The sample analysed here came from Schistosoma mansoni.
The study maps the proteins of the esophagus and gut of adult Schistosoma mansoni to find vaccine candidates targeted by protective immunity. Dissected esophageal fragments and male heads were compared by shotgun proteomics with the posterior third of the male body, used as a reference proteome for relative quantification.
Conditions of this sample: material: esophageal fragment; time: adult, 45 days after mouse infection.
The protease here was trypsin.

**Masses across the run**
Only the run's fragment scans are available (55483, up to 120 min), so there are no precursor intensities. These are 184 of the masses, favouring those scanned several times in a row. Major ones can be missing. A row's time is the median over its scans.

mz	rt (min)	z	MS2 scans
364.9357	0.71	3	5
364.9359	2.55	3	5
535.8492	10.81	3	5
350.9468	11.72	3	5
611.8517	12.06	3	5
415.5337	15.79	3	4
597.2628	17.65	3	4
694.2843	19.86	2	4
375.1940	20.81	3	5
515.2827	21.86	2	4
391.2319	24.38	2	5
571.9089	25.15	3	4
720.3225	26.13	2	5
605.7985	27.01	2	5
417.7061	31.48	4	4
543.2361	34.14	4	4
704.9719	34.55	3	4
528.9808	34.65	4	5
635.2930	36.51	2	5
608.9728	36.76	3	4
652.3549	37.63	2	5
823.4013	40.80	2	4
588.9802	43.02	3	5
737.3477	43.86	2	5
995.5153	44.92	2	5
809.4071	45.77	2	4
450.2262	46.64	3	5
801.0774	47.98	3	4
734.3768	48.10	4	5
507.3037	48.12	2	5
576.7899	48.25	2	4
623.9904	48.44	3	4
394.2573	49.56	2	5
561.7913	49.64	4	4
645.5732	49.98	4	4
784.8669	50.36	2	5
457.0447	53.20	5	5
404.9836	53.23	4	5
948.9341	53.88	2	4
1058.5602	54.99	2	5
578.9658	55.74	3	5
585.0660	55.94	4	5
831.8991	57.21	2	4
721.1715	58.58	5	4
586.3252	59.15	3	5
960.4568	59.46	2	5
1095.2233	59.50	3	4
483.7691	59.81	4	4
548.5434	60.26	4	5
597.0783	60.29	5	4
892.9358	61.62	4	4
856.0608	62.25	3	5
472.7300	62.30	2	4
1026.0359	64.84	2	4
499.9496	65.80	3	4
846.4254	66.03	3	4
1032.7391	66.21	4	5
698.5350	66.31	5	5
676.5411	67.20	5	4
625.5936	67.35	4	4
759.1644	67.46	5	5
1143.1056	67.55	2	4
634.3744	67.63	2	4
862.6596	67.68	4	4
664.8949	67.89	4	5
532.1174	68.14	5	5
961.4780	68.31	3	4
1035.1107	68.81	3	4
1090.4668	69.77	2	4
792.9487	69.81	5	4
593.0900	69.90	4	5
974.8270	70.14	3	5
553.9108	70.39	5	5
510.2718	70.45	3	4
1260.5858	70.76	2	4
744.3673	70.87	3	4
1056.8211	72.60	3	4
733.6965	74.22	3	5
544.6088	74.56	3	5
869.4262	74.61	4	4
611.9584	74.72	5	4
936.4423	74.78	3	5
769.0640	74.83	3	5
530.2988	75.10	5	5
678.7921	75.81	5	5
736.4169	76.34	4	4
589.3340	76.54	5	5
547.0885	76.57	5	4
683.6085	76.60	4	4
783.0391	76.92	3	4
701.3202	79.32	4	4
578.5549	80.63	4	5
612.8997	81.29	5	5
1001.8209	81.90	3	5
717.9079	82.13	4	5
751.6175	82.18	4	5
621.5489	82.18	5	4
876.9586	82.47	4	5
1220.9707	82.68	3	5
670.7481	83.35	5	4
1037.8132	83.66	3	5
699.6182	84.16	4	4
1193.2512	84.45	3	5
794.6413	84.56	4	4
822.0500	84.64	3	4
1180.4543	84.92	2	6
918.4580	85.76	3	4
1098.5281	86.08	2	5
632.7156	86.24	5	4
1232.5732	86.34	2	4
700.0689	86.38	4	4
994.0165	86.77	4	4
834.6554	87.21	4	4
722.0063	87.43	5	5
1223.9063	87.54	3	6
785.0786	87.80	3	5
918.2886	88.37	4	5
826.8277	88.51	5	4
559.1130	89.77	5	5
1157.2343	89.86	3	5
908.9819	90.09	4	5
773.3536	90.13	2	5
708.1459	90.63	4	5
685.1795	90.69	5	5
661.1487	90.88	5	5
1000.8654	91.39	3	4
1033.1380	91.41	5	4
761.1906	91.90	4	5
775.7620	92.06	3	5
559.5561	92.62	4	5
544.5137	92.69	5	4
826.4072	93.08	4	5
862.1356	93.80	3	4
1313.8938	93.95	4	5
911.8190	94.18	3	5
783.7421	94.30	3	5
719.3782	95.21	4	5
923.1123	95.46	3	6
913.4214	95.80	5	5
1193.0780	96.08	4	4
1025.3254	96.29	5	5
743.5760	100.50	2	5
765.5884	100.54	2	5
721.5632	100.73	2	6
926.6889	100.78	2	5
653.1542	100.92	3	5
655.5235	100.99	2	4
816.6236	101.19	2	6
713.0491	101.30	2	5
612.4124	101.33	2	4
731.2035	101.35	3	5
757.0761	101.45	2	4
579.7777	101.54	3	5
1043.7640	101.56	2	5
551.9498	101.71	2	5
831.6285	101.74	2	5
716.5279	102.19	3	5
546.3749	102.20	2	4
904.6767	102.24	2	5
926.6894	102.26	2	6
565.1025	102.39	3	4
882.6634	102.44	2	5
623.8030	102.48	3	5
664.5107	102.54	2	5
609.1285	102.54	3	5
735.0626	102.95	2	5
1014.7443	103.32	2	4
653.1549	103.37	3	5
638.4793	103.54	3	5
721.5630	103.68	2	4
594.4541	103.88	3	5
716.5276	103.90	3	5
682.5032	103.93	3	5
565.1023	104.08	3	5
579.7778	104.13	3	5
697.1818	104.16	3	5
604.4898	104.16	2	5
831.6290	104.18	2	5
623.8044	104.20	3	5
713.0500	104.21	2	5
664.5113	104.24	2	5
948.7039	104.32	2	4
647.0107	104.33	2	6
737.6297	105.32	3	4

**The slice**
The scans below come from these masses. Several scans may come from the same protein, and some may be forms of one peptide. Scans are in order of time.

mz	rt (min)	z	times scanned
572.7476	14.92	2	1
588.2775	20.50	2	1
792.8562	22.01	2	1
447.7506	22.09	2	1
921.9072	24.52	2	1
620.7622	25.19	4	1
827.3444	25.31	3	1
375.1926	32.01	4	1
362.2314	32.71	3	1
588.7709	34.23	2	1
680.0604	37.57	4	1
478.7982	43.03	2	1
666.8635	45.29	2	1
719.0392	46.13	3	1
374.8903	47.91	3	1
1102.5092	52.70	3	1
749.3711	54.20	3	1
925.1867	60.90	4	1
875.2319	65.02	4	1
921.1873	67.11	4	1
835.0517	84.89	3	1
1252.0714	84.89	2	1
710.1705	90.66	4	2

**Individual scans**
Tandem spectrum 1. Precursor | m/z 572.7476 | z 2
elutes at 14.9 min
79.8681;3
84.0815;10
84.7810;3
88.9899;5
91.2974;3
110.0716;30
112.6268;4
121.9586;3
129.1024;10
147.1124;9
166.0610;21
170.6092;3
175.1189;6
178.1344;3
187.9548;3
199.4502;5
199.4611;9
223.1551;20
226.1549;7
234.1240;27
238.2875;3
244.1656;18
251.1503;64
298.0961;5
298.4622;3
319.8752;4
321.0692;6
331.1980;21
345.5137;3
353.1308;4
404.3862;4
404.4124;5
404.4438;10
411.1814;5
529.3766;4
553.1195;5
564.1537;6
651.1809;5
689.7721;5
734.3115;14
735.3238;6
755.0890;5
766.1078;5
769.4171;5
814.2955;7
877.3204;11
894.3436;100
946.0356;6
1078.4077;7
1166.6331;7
Fragment ions:
147.1124  y1 +K
244.1656  y2 +P
331.1980  y3 +S
734.3115  y7
894.3436  y8 +C[Carbamidomethyl]
251.1503  b2 +LH
411.1814  b3 +C[Carbamidomethyl]
814.2955  b7
129.1024  y1-H2O
226.1549  y2-H2O
877.3204  y8-NH3
223.1551  a2
298.0961  internal HC[Carbamidomethyl]
321.0692  internal C[Carbamidomethyl]C[Carbamidomethyl]
84.0815  K-NH3 immonium
110.0716  H immonium
Proposed peptides: {"LHC[Carbamidomethyl]C[Carbamidomethyl]GADSPK": "99%"}
From: Tetraspanin (Q8ITD7)

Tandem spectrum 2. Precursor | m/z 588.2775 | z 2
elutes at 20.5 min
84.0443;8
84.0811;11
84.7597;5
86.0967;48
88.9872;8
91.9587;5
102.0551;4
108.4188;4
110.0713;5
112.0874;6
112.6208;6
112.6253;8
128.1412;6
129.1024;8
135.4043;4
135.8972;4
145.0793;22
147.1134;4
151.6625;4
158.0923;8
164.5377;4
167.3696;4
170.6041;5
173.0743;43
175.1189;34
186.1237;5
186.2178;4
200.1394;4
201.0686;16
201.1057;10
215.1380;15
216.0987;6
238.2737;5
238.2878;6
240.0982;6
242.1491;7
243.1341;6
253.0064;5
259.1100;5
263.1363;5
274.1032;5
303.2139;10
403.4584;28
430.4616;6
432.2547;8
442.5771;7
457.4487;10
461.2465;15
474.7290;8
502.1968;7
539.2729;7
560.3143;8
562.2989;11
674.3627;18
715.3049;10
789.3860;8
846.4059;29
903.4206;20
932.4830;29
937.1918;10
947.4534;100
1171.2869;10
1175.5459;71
Fragment ions: nothing assigned
Proposed peptides: unknown

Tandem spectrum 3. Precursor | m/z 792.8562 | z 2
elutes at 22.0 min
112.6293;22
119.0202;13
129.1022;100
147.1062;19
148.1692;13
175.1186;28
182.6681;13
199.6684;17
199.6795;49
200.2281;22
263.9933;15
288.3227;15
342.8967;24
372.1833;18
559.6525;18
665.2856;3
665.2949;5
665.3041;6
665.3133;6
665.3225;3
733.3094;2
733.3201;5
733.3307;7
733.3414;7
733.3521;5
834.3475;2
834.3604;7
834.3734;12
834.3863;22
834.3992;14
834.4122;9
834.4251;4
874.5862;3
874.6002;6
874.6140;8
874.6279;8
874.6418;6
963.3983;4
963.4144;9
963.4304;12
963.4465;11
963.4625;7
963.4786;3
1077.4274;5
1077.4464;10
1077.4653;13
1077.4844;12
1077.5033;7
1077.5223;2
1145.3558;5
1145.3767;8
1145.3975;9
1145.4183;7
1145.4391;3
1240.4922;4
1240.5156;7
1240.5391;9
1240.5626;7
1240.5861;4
Fragment ions:
175.1186  y1 +R
733.3414  y7
834.3863  y8 +T
963.4304  y9 +E
1077.4653  y10 +N
1240.5391  y11 +Y
1240.4922  b11
733.3307  y13-H2O++
733.3201  b6-H2O
834.3604  b7-H2O
Proposed peptides: {"TDKYNETGC[Carbamidomethyl]GNGLR": "99%"}
From: PPM-type phosphatase domain-containing protein (G4VC21)

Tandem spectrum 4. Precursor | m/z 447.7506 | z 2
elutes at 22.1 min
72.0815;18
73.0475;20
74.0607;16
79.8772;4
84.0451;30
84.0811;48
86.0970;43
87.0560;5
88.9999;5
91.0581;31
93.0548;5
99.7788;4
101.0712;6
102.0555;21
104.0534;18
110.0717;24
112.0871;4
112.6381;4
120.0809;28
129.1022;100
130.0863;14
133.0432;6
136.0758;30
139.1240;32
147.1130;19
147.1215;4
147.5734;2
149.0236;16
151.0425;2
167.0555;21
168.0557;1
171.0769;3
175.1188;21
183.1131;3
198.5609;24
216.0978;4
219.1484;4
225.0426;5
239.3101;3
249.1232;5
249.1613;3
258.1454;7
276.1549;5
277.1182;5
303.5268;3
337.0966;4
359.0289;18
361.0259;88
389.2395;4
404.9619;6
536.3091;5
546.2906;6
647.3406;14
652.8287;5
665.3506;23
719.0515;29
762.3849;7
Fragment ions:
147.1130  y1 +K
276.1549  y2 +E
389.2395  y3 +L
536.3091  y4 +F
665.3506  y5 +E
129.1022  y1-H2O
130.0863  y1-NH3
258.1454  y2-H2O
647.3406  y5-H2O
74.0607  a1
84.0451  E-H2O immonium
84.0811  K-NH3 immonium
86.0970  L/I immonium
102.0555  E immonium
120.0809  F immonium
Proposed peptides: {"TKEFLEK": "98%"}
From: PPM-type phosphatase domain-containing protein (G4VC21)

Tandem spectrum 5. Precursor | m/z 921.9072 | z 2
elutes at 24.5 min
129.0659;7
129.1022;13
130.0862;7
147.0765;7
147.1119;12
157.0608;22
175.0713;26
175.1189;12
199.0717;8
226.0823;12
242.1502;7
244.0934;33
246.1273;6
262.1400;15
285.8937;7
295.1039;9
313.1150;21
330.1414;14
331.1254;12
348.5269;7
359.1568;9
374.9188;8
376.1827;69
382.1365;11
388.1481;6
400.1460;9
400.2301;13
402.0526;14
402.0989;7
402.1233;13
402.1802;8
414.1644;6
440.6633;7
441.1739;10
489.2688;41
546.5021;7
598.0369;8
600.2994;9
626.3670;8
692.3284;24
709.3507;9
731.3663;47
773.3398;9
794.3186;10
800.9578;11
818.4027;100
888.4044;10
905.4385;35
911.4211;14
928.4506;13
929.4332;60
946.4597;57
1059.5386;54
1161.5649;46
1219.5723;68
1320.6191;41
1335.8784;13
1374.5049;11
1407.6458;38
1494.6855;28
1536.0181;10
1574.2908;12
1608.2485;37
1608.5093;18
Fragment ions:
147.1119  y1 +K
262.1400  y2 +D
376.1827  y3 +N
489.2688  y4 +I
731.3663  y6 +NQ
818.4027  y7 +S
946.4597  y8 +Q
1059.5386  y9 +I
1219.5723  y10 +C[Carbamidomethyl]
1320.6191  y11 +T
1407.6458  y12 +S
1494.6855  y13 +S
175.0713  b2 +SS
129.1022  y1-H2O
130.0862  y1-NH3
359.1568  y3-NH3
600.2994  y5-NH3
928.4506  y8-H2O
929.4332  y8-NH3
157.0608  b2-H2O
244.0934  b3-H2O
331.1254  b4-H2O
147.0765  a2
242.1502  internal IQ
330.1414  internal QSN
402.1802  internal C[Carbamidomethyl]IQ
Proposed peptides: {"SSSSSSTC[Carbamidomethyl]IQSNQINDK": "99%"}
From: UBA domain-containing protein (A0A5K4FD85)

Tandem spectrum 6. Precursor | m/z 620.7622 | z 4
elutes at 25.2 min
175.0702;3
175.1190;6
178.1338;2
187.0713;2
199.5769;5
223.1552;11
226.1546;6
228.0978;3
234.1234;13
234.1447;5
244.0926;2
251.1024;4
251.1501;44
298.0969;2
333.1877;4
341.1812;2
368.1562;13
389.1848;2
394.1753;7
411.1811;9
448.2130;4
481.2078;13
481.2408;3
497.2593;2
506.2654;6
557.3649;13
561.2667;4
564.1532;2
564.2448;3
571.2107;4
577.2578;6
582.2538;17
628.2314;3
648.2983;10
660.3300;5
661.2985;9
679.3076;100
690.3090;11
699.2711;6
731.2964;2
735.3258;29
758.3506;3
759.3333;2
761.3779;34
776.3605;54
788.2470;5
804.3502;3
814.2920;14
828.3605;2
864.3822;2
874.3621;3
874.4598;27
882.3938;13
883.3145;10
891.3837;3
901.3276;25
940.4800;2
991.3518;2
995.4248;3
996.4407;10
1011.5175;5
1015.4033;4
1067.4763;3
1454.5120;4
Relative to scan 1, the neutral mass is about 1335.54 Da heavier. The peaks in common include that scan's b2, b3 and b7.
Fragment ions:
234.1447  y2 +SK
394.1753  y3 +C[Carbamidomethyl]
481.2078  y4 +S
582.2538  y5 +T
679.3076  y6 +P
776.3605  y7 +P
891.3837  y16++
251.1501  b2 +LH
411.1811  b3 +C[Carbamidomethyl]
571.2107  b4 +C[Carbamidomethyl]
628.2314  b5 +G
699.2711  b6 +A
814.2920  b7 +D
901.3276  b8 +S
731.2964  b13++
564.2448  y5-H2O
661.2985  y6-H2O
758.3506  y7-H2O
759.3333  y7-NH3
883.3145  b8-H2O
223.1552  a2
187.0713  internal AD
226.1546  internal PK
244.0926  internal EN
298.0969  internal HC[Carbamidomethyl]
341.1812  internal PKD
561.2667  internal PKDYG
690.3090  internal PKDYGE
Proposed peptides: {"LHC[Carbamidomethyl]C[Carbamidomethyl]GADSPKDYGENPPTSC[Carbamidomethyl]SK": "99%"}
From: Tetraspanin (Q8ITD7)
Likely co-fragmented peptide: SSANFSAEDASR, charge 2, m/z 621.27; its peaks: b2 175.0702, y1 175.1190, y3 333.1877, y4 448.2130, y5 577.2578, y6 648.2983, y7 735.3258, y8 882.3938, y9 996.4407, y10 1067.4763

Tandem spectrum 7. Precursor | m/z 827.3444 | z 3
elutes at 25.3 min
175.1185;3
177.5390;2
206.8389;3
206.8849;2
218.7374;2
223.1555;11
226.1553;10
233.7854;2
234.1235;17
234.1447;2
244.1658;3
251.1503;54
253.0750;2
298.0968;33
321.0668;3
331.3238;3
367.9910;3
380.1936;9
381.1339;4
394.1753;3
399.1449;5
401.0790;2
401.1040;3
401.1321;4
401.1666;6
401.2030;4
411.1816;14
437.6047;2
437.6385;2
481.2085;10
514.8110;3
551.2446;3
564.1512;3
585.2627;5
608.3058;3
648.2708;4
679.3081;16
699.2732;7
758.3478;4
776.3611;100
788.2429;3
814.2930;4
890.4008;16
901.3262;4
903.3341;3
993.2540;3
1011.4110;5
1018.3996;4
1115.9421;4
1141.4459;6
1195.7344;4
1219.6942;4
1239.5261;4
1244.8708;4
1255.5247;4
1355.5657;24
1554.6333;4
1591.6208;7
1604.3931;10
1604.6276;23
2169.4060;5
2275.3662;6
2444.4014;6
Same neutral mass as scan 6, in a different charge state and at about the same time. Shared peaks include that scan's b6, b7, b8, y2, y3, y4, y6 and y7.
Fragment ions:
234.1447  y2 +SK
394.1753  y3 +C[Carbamidomethyl]
481.2085  y4 +S
679.3081  y6 +PT
776.3611  y7 +P
890.4008  y8 +N
1239.5261  y11 +YGE
251.1503  b2 +LH
411.1816  b3 +C[Carbamidomethyl]
699.2732  b6 +C[Carbamidomethyl]GA
814.2930  b7 +D
901.3262  b8 +S
758.3478  y7-H2O
223.1555  a2
226.1553  internal PK
298.0968  internal HC[Carbamidomethyl]
321.0668  internal C[Carbamidomethyl]C[Carbamidomethyl]
Proposed peptides: {"LHC[Carbamidomethyl]C[Carbamidomethyl]GADSPKDYGENPPTSC[Carbamidomethyl]SK": "99%"}
From: Tetraspanin (Q8ITD7)

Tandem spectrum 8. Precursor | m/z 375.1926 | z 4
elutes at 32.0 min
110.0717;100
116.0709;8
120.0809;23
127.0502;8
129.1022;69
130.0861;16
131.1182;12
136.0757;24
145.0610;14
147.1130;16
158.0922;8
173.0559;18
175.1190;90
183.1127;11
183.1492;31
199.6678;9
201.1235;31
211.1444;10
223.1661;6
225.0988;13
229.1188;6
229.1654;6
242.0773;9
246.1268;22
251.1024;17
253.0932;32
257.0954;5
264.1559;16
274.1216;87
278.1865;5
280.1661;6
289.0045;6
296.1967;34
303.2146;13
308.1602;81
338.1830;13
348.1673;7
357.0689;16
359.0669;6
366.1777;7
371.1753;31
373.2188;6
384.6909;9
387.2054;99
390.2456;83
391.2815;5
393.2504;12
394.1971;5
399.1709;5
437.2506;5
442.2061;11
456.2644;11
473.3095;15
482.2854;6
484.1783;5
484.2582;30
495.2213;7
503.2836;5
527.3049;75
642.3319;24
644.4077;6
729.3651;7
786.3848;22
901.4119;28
Fragment ions:
175.1190  y1 +R
303.2146  y2 +K
390.2456  y3 +S
527.3049  y4 +H
264.1559  y4++
642.3319  y5 +D
729.3651  y6 +S
786.3848  y7 +G
901.4119  y8 +D
274.1216  b2 +IC[Carbamidomethyl]
387.2054  b3 +L
484.2582  b4 +P
158.0922  y1-NH3
373.2188  y3-NH3
384.6909  y7-H2O++
442.2061  y8-H2O++
246.1268  a2
456.2644  a4
127.0502  internal GS-H2O
145.0610  internal GS
173.0559  internal DG
183.1492  internal LP-CO
201.1235  internal ID-CO
211.1444  internal LP
225.0988  internal HS
229.1188  internal ID
253.0932  internal DH
371.1753  internal C[Carbamidomethyl]LP
110.0717  H immonium
Proposed peptides: {"IC[Carbamidomethyl]LPIDGSDHSKR": "99%"}
From: Usp domain-containing protein (A0A5K4FGW4)

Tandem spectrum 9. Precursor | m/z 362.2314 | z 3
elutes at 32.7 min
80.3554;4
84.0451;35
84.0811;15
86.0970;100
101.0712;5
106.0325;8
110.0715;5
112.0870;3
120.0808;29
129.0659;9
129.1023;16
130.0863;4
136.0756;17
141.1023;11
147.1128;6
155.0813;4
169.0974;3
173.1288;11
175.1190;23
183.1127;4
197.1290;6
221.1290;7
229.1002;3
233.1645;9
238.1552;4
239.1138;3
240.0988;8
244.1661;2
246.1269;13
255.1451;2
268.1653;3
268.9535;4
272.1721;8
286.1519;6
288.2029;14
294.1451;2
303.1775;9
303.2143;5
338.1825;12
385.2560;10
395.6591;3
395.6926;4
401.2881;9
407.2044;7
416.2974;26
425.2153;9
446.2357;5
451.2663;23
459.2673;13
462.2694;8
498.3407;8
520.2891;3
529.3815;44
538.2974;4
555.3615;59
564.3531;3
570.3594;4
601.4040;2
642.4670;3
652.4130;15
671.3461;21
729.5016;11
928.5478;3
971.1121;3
Fragment ions:
147.1128  y1 +K
303.2143  y2 +R
416.2974  y3 +I
529.3815  y4 +L
642.4670  y5 +L
729.5016  y6 +S
129.1023  y1-H2O
130.0863  y1-NH3
239.1138  b2-H2O
240.0988  b2-NH3
338.1825  b3-H2O
425.2153  b4-H2O
538.2974  b5-H2O
101.0712  a1
84.0451  Q-NH3 immonium
84.0811  K-NH3 immonium
86.0970  L/I immonium
112.0870  R-NH3 immonium
Proposed peptides: {"QQVSLLIRK": "99%"}
From: Prohibitin (G4VS58)

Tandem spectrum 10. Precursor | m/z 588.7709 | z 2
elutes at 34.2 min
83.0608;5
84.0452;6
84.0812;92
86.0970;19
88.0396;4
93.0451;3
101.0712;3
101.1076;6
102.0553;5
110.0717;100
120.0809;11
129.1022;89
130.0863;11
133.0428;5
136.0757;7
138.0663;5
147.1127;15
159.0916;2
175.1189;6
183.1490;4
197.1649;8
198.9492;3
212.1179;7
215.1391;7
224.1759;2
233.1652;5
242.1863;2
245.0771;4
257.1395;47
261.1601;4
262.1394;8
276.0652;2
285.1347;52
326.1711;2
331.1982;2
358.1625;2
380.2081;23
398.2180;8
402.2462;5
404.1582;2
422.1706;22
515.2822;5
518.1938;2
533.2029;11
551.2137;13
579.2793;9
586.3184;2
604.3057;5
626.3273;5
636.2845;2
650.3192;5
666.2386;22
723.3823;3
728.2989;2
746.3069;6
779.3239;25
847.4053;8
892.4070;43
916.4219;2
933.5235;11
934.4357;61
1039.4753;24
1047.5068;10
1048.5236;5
Fragment ions:
147.1127  y1 +K
262.1394  y2 +D
422.1706  y3 +C[Carbamidomethyl]
551.2137  y4 +E
666.2386  y5 +D
779.3239  y6 +I
892.4070  y7 +I
1039.4753  y8 +F
285.1347  b2 +HF
398.2180  b3 +I
626.3273  b5 +ID
129.1022  y1-H2O
130.0863  y1-NH3
404.1582  y3-H2O
533.2029  y4-H2O
380.2081  b3-H2O
257.1395  a2
233.1652  internal FI-CO
245.0771  internal DE
261.1601  internal FI
276.0652  internal C[Carbamidomethyl]D
358.1625  internal IDE
518.1938  internal IDEC[Carbamidomethyl]
84.0452  E-H2O immonium
84.0812  K-NH3 immonium
86.0970  L/I immonium
88.0396  D immonium
101.1076  K immonium
102.0553  E immonium
110.0717  H immonium
120.0809  F immonium
133.0428  C(cam) immonium
Proposed peptides: {"HFIIDEC[Carbamidomethyl]DK": "99%"}
From: RNA helicase (G4V6L7)

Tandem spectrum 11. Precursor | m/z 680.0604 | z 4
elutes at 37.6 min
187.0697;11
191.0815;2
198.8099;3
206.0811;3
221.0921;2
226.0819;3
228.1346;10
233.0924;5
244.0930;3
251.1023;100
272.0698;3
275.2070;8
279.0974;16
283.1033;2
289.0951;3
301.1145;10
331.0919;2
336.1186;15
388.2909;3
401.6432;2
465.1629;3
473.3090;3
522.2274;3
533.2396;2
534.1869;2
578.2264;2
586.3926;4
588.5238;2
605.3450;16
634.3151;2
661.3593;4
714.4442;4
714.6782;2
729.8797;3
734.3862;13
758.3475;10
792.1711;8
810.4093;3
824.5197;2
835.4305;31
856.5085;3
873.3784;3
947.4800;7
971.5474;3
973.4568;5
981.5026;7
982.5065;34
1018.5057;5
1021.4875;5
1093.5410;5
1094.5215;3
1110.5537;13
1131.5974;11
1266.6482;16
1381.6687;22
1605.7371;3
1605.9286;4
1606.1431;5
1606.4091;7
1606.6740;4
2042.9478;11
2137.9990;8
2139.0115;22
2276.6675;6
Fragment ions:
275.2070  y2 +KK
388.2909  y3 +I
605.3450  y5 +GC[Carbamidomethyl]
734.3862  y6 +E
835.4305  y7 +T
982.5065  y8 +F
1110.5537  y9 +Q
1266.6482  y11 +GV
1381.6687  y12 +D
1021.4875  y18++
2139.0115  y19 +P
279.0974  b2 +DY
336.1186  b3 +G
465.1629  b4 +E
1093.5410  y9-NH3
251.1023  a2
187.0697  internal GE
221.0921  internal YG
226.0819  internal EN-H2O
228.1346  internal VQ
244.0930  internal EN
283.1033  internal GEN-H2O
301.1145  internal GEN
Proposed peptides: {"DYGENPPTSC[Carbamidomethyl]SKDGVQFTEGC[Carbamidomethyl]IKK": "99%"}
From: Tetraspanin (Q8ITD7)

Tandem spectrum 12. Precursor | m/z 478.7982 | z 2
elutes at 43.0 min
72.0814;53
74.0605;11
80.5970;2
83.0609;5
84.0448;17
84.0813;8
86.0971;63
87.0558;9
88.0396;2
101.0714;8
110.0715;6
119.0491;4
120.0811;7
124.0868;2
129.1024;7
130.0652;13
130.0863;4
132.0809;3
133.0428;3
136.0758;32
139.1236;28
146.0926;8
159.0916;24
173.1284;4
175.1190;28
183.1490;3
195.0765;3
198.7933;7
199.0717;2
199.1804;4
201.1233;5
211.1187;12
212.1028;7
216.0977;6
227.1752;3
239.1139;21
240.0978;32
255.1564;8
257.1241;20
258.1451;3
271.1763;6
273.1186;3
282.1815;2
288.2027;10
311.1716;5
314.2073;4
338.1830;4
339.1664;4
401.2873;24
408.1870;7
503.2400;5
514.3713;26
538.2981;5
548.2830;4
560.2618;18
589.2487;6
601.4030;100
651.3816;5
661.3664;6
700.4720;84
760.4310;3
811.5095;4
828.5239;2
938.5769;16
Relative to scan 9, the neutral mass is about 128.09 Da lighter. Shifted by that mass: scan 9's y2 to 175.1190 (y1 here), y3 to 288.2027 (y2 here), y4 to 401.2873 (y3 here), y5 to 514.3713 (y4 here), y6 to 601.4030 (y5 here).
Fragment ions:
175.1190  y1 +R
288.2027  y2 +I
401.2873  y3 +L
514.3713  y4 +L
601.4030  y5 +S
700.4720  y6 +V
828.5239  y7 +Q
257.1241  b2 +QQ
271.1763  y2-NH3
811.5095  y7-NH3
239.1139  b2-H2O
240.0978  b2-NH3
338.1830  b3-H2O
339.1664  b3-NH3
538.2981  b5-H2O
651.3816  b6-H2O
101.0714  a1
173.1284  internal SL-CO
199.1804  internal LL-CO
201.1233  internal SL
227.1752  internal LL
314.2073  internal SLL
72.0814  V immonium
84.0448  Q-NH3 immonium
86.0971  L/I immonium
Proposed peptides: {"QQVSLLIR": "99%"}
From: Prohibitin (G4VS58)

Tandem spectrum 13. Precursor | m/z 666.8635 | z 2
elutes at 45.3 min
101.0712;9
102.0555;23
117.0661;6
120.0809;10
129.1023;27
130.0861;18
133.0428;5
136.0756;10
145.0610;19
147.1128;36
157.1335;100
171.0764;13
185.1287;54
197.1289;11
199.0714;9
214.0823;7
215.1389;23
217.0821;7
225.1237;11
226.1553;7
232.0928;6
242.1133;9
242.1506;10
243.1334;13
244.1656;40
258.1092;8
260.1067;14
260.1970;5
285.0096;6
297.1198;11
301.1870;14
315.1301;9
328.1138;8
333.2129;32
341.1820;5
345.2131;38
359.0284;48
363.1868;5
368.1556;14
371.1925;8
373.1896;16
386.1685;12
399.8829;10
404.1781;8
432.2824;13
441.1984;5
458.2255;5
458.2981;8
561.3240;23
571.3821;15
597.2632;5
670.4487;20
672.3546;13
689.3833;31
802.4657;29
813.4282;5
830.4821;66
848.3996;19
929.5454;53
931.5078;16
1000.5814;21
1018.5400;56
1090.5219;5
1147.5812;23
Fragment ions:
147.1128  y1 +K
244.1656  y2 +P
345.2131  y3 +T
458.2981  y4 +I
571.3821  y5 +L
670.4487  y6 +V
830.4821  y7 +C[Carbamidomethyl]
929.5454  y8 +V
1000.5814  y9 +A
145.0610  b2 +SG
232.0928  b3 +S
404.1781  b5 +TA
129.1023  y1-H2O
130.0861  y1-NH3
226.1553  y2-H2O
214.0823  b3-H2O
315.1301  b4-H2O
386.1685  b5-H2O
117.0661  a2
373.1896  internal C[Carbamidomethyl]VL
133.0428  C(cam) immonium
Proposed peptides: {"SGSTAVC[Carbamidomethyl]VLITPK": "99%"}
From: PPM-type phosphatase domain-containing protein (G4VC21)

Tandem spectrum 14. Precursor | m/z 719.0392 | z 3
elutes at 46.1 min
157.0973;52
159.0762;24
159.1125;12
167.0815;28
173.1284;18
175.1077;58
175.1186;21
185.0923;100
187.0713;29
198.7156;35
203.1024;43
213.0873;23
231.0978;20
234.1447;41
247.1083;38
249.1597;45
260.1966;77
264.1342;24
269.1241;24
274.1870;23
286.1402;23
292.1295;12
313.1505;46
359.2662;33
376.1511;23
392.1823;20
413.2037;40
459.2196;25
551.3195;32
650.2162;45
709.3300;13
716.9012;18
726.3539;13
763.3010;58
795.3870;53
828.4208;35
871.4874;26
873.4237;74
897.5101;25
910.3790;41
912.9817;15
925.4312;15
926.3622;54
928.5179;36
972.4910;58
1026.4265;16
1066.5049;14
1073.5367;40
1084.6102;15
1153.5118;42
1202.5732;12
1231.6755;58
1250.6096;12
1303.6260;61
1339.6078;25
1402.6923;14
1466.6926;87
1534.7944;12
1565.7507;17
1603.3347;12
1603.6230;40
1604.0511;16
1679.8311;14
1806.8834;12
Fragment ions:
260.1966  y2 +LK
359.2662  y3 +V
871.4874  y8
1084.6102  y10 +GR
1231.6755  y11 +F
912.9817  y16++
203.1024  b2 +TT
185.0923  b2-H2O
313.1505  b3-H2O
175.1077  a2
Proposed peptides: {"TTQYTETVFGRPAQTDVLK": "90%"}
From: Lamin B receptor (ERG24) (A0A3Q0KKM9)

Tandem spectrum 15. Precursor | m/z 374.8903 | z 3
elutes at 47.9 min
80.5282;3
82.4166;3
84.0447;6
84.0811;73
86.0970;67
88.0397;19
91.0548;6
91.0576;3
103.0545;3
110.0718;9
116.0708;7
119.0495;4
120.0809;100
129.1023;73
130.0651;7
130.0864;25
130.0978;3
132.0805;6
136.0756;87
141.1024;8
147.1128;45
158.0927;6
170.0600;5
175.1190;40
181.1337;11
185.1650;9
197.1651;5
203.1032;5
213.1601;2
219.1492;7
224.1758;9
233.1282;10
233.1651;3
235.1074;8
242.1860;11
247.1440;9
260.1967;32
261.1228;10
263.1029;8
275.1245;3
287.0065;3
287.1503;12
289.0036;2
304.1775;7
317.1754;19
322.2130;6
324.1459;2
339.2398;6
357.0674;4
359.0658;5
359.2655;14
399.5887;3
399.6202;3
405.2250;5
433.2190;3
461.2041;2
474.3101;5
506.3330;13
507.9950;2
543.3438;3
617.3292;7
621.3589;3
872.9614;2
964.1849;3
Fragment ions:
147.1128  y1 +K
260.1967  y2 +I
359.2655  y3 +V
506.3330  y4 +F
621.3589  y5 +D
242.1860  b2 +KI
339.2398  b3 +P
617.3292  b5 +YD
129.1023  y1-H2O
130.0864  y1-NH3
224.1758  b2-H2O
322.2130  b3-NH3
185.1650  internal VI-CO
213.1601  internal VI
219.1492  internal FV-CO
233.1282  internal PY-CO
235.1074  internal DF-CO
247.1440  internal FV
261.1228  internal PY
263.1029  internal DF
84.0811  K-NH3 immonium
86.0970  L/I immonium
88.0397  D immonium
120.0809  F immonium
136.0756  Y immonium
Proposed peptides: {"KIPYDFVIK": "99%"}
From: Usp domain-containing protein (A0A5K4FGW4)

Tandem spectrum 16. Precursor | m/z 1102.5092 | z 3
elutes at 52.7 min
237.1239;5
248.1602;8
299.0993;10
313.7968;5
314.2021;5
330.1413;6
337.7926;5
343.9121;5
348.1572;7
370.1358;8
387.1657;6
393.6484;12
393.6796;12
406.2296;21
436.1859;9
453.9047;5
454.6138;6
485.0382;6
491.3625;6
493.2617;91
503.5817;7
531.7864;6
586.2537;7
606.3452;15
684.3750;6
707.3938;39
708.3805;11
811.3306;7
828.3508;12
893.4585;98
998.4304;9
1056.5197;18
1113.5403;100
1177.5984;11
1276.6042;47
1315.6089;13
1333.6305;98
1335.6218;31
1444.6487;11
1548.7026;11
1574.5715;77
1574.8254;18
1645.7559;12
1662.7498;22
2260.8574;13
Fragment ions:
248.1602  y2 +TK
406.2296  y4 +GT
493.2617  y5 +S
606.3452  y6 +I
707.3938  y7 +T
893.4585  y9 +GE
1056.5197  y10 +Y
1113.5403  y11 +G
1276.6042  y12 +Y
1333.6305  y13 +G
1548.7026  y15 +SQ
1662.7498  y16 +N
586.2537  b5
828.3508  b7 +NQ
1315.6089  y13-H2O
1444.6487  y14-NH3
348.1572  b3-H2O
811.3306  b7-NH3
237.1239  a2
330.1413  internal NQS
436.1859  internal TGYN
Proposed peptides: {"YTTGYNQSTVNDSLVNSQGYGYGETISGTTK": "90%"}
From: Putative solute carrier family 17, member 7 (Vesicular glutamate transporter) (A0A3Q0KLG2)

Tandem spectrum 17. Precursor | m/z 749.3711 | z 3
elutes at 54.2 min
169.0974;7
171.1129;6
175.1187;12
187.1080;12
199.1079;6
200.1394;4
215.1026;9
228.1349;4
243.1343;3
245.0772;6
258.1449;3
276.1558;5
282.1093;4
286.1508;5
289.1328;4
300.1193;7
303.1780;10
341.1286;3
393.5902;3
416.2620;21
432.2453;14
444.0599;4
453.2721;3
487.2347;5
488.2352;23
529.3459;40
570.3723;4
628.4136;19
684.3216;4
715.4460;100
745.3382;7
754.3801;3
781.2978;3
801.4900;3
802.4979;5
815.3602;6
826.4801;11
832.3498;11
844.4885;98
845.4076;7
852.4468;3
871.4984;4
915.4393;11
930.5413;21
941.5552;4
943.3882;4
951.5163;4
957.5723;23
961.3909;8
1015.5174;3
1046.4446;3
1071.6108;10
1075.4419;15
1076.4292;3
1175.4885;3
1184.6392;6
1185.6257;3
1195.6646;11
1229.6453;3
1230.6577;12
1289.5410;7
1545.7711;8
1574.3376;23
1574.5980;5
Fragment ions:
175.1187  y1 +R
303.1780  y2 +Q
416.2620  y3 +L
529.3459  y4 +L
628.4136  y5 +V
715.4460  y6 +S
844.4885  y7 +E
957.5723  y8 +L
1071.6108  y9 +N
1545.7711  y13
215.1026  b2 +VD
1046.4446  b9
1175.4885  b10 +E
1289.5410  b11 +N
286.1508  y2-NH3
826.4801  y7-H2O
187.1080  a2
171.1129  internal PT-CO
199.1079  internal PT
200.1394  internal NL-CO
228.1349  internal NL
243.1343  internal LE
245.0772  internal ED
289.1328  internal C[Carbamidomethyl]K
487.2347  internal PTC[Carbamidomethyl]K
Proposed peptides: {"VDPTC[Carbamidomethyl]KTEDENLESVLLQR": "99%"}
From: PPM-type phosphatase domain-containing protein (G4VC21)

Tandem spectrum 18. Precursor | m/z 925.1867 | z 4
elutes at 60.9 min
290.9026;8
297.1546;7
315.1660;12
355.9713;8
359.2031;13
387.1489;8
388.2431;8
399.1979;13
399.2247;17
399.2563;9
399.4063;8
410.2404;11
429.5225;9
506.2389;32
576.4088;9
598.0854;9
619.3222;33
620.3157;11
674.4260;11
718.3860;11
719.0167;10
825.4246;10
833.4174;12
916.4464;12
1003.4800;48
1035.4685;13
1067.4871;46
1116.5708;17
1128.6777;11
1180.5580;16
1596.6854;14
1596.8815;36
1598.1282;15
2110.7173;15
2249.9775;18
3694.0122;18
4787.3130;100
Fragment ions:
506.2389  y4
619.3222  y5 +L
718.3860  y6 +V
833.4174  y7 +D
1067.4871  y9 +SM[Oxidation]
1180.5580  y10 +L
399.2247  b4
1003.4800  y9-CH4SO
1116.5708  y10-CH4SO
297.1546  internal PQA
410.2404  internal IPQA
Proposed peptides: {"AIVDC[Carbamidomethyl]GFEHPSEVQHEC[Carbamidomethyl]IPQAILSM[Oxidation]DVLC[Carbamidomethyl]QAK": "60%"}
From: RNA helicase (G4V6L7), if the peptide is right

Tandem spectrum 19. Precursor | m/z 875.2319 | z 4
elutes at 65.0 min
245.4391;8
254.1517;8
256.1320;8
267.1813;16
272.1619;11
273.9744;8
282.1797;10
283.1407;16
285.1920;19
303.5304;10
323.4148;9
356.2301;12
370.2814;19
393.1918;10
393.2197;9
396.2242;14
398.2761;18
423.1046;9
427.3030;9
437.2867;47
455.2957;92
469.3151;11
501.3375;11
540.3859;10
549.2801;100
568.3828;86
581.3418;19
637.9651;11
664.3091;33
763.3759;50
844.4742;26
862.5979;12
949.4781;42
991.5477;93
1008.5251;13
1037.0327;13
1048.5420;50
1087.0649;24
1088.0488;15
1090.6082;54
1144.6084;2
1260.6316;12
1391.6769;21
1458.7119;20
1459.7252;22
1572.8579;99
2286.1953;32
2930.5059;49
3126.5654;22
Fragment ions: nothing assigned
Proposed peptides: unassigned

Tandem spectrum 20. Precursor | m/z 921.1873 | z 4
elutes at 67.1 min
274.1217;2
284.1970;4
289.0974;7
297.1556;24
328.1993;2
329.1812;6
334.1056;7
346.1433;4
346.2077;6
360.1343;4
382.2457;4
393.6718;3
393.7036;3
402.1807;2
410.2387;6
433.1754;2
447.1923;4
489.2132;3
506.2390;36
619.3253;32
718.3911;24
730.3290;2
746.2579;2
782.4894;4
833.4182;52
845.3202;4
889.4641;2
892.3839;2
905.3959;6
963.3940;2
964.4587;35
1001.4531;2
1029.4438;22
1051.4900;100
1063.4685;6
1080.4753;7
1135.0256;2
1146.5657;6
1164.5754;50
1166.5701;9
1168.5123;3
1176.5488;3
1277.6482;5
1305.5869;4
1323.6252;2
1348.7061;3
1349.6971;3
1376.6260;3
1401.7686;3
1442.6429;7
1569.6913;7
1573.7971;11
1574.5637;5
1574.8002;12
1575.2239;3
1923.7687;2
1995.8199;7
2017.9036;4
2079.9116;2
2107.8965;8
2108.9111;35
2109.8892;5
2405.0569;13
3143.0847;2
Fragment ions:
346.2077  y3 +QAK
506.2390  y4 +C[Carbamidomethyl]
619.3253  y5 +L
718.3911  y6 +V
833.4182  y7 +D
964.4587  y8 +M
1051.4900  y9 +S
1164.5754  y10 +L
1277.6482  y11 +I
1348.7061  y12 +A
1573.7971  y14 +PQ
284.1970  b3 +AIV
892.3839  b8
1029.4438  b9 +H
1569.6913  b14
1995.8199  b17 +HEC[Carbamidomethyl]
2108.9111  b18 +I
2405.0569  b21 +PQA
328.1993  y3-H2O
329.1812  y3-NH3
489.2132  y4-NH3
1146.5657  y10-H2O
1001.4531  a9
274.1217  internal C[Carbamidomethyl]I
289.0974  internal C[Carbamidomethyl]Q
297.1556  internal PQA
334.1056  internal SMD
346.1433  internal MDV
360.1343  internal C[Carbamidomethyl]QA
402.1807  internal LC[Carbamidomethyl]Q
410.2387  internal IPQA
433.1754  internal SMDV
447.1923  internal LSMD
1574.8002  y14 M+1
Proposed peptides: {"AIVDC[Carbamidomethyl]GFEHPSEVQHEC[Carbamidomethyl]IPQAILSMDVLC[Carbamidomethyl]QAK": "99%"}
From: RNA helicase (G4V6L7)

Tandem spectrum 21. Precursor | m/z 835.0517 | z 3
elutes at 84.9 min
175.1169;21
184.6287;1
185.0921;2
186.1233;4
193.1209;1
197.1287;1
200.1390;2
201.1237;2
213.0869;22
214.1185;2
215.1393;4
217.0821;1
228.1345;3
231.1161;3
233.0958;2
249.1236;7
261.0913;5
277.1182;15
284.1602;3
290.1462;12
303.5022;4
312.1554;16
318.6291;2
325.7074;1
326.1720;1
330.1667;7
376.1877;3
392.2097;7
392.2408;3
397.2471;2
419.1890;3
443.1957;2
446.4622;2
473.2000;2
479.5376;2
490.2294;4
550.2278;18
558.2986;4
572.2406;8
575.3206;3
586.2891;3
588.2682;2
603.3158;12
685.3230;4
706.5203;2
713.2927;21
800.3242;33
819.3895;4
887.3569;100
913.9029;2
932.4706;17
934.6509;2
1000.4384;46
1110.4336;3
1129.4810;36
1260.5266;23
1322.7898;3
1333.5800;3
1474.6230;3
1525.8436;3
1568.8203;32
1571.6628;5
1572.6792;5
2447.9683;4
Fragment ions:
175.1169  y1 +R
290.1462  y2 +D
419.1890  y3 +E
550.2278  y4 +M
713.2927  y5 +Y
800.3242  y6 +S
887.3569  y7 +S
1000.4384  y8 +I
1129.4810  y9 +E
1260.5266  y10 +M
1474.6230  y12 +DV
1571.6628  y13 +P
277.1182  b2 +FE
376.1877  b3 +V
490.2294  b4 +N
603.3158  b5 +I
819.3895  b7 +SE
932.4706  b8 +L
473.2000  b4-NH3
586.2891  b5-NH3
249.1236  a2
575.3206  a5
185.0921  internal PD-CO
186.1233  internal VN-CO
200.1390  internal NI-CO
201.1237  internal IS
213.0869  internal PD
214.1185  internal VN
217.0821  internal SE
228.1345  internal NI
231.1161  internal VM
233.0958  internal ME-CO
261.0913  internal ME
312.1554  internal PDV
326.1720  internal LPD
330.1667  internal ISE
443.1957  internal PDVM
572.2406  internal PDVME
685.3230  internal PDVMEI
1572.6792  y13 M+1
Proposed peptides: {"FEVNISELPDVMEISSYMEDR": "99%"}
From: RNA helicase (G4V6L7)

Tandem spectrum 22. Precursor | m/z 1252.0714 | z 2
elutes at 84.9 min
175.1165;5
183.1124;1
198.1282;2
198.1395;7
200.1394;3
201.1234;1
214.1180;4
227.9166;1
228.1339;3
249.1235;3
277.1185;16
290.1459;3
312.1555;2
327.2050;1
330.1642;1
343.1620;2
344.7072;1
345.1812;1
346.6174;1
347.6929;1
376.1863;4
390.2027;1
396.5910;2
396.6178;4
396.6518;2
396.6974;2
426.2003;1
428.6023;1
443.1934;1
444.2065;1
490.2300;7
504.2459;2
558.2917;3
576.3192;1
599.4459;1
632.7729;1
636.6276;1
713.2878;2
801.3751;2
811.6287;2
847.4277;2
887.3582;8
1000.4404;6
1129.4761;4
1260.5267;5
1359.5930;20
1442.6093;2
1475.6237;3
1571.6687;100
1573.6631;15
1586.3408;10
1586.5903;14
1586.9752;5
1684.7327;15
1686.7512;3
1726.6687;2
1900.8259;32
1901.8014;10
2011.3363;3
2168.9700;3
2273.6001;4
Same neutral mass as scan 21, in a different charge state and at about the same time. The peaks in common include that scan's y1, y2, y5, y7, y8, y9, y10 and y13.
Fragment ions:
175.1165  y1 +R
290.1459  y2 +D
713.2878  y5 +YME
887.3582  y7 +SS
1000.4404  y8 +I
1129.4761  y9 +E
1260.5267  y10 +M
1359.5930  y11 +V
1571.6687  y13 +PD
1900.8259  y16 +SEL
277.1185  b2 +FE
376.1863  b3 +V
490.2300  b4 +N
801.3751  b7-H2O
249.1235  a2
183.1124  internal IS-H2O
200.1394  internal NI-CO
201.1234  internal IS
214.1180  internal VN
228.1339  internal NI
312.1555  internal PDV
327.2050  internal VNI
330.1642  internal ISE
343.1620  internal EVN
443.1934  internal PDVM
444.2065  internal NISE
Proposed peptides: {"FEVNISELPDVMEISSYMEDR": "99%"}
From: RNA helicase (G4V6L7)

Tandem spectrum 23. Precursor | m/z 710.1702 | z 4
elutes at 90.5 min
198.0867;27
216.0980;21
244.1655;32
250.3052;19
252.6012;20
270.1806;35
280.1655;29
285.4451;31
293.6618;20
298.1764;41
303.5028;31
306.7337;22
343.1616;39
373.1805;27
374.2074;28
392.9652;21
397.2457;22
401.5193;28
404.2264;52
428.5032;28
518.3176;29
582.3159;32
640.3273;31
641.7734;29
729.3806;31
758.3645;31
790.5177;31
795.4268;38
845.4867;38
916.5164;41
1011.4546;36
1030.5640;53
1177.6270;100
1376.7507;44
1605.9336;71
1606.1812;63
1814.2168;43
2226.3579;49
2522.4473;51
Fragment ions:
404.2264  y3 +TQR
845.4867  y7
916.5164  y8 +A
1030.5640  y9 +N
1177.6270  y10 +F
1376.7507  y12 +AK
397.2457  b4
270.1806  internal AVV
280.1655  internal LPS-H2O
298.1764  internal LPS
343.1616  internal VNE
640.3273  internal PSIVNE
Proposed peptides: {"VLPSIVNEVLKAVVAKFNASQLITQR": "90%"}
From: Prohibitin (G4VS58)

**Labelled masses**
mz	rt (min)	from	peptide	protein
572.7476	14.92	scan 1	LHC[Carbamidomethyl]C[Carbamidomethyl]GADSPK	Tetraspanin (Q8ITD7)
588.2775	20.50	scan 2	unassigned	-
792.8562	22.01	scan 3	TDKYNETGC[Carbamidomethyl]GNGLR	PPM-type phosphatase domain-containing protein (G4VC21)
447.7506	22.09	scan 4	TKEFLEK	PPM-type phosphatase domain-containing protein (G4VC21)
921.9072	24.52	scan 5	SSSSSSTC[Carbamidomethyl]IQSNQINDK	UBA domain-containing protein (A0A5K4FD85)
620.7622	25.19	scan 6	LHC[Carbamidomethyl]C[Carbamidomethyl]GADSPKDYGENPPTSC[Carbamidomethyl]SK	Tetraspanin (Q8ITD7)
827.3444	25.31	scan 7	LHC[Carbamidomethyl]C[Carbamidomethyl]GADSPKDYGENPPTSC[Carbamidomethyl]SK	Tetraspanin (Q8ITD7)
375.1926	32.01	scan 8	IC[Carbamidomethyl]LPIDGSDHSKR	Usp domain-containing protein (A0A5K4FGW4)
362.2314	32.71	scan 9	QQVSLLIRK	Prohibitin (G4VS58)
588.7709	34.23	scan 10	HFIIDEC[Carbamidomethyl]DK	RNA helicase (G4V6L7)
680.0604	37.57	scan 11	DYGENPPTSC[Carbamidomethyl]SKDGVQFTEGC[Carbamidomethyl]IKK	Tetraspanin (Q8ITD7)
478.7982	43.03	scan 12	QQVSLLIR	Prohibitin (G4VS58)
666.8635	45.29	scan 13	SGSTAVC[Carbamidomethyl]VLITPK	PPM-type phosphatase domain-containing protein (G4VC21)
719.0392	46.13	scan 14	TTQYTETVFGRPAQTDVLK	Lamin B receptor (ERG24) (A0A3Q0KKM9)
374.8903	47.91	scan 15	KIPYDFVIK	Usp domain-containing protein (A0A5K4FGW4)
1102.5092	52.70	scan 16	YTTGYNQSTVNDSLVNSQGYGYGETISGTTK	Putative solute carrier family 17, member 7 (Vesicular glutamate transporter) (A0A3Q0KLG2)
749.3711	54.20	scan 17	VDPTC[Carbamidomethyl]KTEDENLESVLLQR	PPM-type phosphatase domain-containing protein (G4VC21)
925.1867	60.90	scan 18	AIVDC[Carbamidomethyl]GFEHPSEVQHEC[Carbamidomethyl]IPQAILSM[Oxidation]DVLC[Carbamidomethyl]QAK (uncertain)	RNA helicase (G4V6L7), if the peptide is right
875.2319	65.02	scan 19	unassigned	-
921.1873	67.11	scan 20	AIVDC[Carbamidomethyl]GFEHPSEVQHEC[Carbamidomethyl]IPQAILSMDVLC[Carbamidomethyl]QAK	RNA helicase (G4V6L7)
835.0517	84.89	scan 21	FEVNISELPDVMEISSYMEDR	RNA helicase (G4V6L7)
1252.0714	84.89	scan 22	FEVNISELPDVMEISSYMEDR	RNA helicase (G4V6L7)
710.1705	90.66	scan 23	VLPSIVNEVLKAVVAKFNASQLITQR	Prohibitin (G4VS58)

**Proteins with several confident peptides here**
- Scans 1, 6, 7 and 11: 3 peptides of Tetraspanin (Q8ITD7). These scans cover residues 143-176 of its 239 residues.
- Scans 3, 4, 13 and 17: 4 peptides of PPM-type phosphatase domain-containing protein (G4VC21). These scans cover residues 10-23, 127-139 and 299-324 of its 378 residues.
- Scans 8 and 15: 2 peptides of Usp domain-containing protein (A0A5K4FGW4). These scans cover residues 10-22 and 91-99 of its 156 residues.
- Scans 9, 12 and 23: 3 peptides of Prohibitin (G4VS58). These scans cover residues 123-157 of its 288 residues.
- Scans 10, 20, 21 and 22: 3 peptides of RNA helicase (G4V6L7). These scans cover residues 57-88, 191-199 and 406-426 of its 426 residues. Scan 18 may belong here too.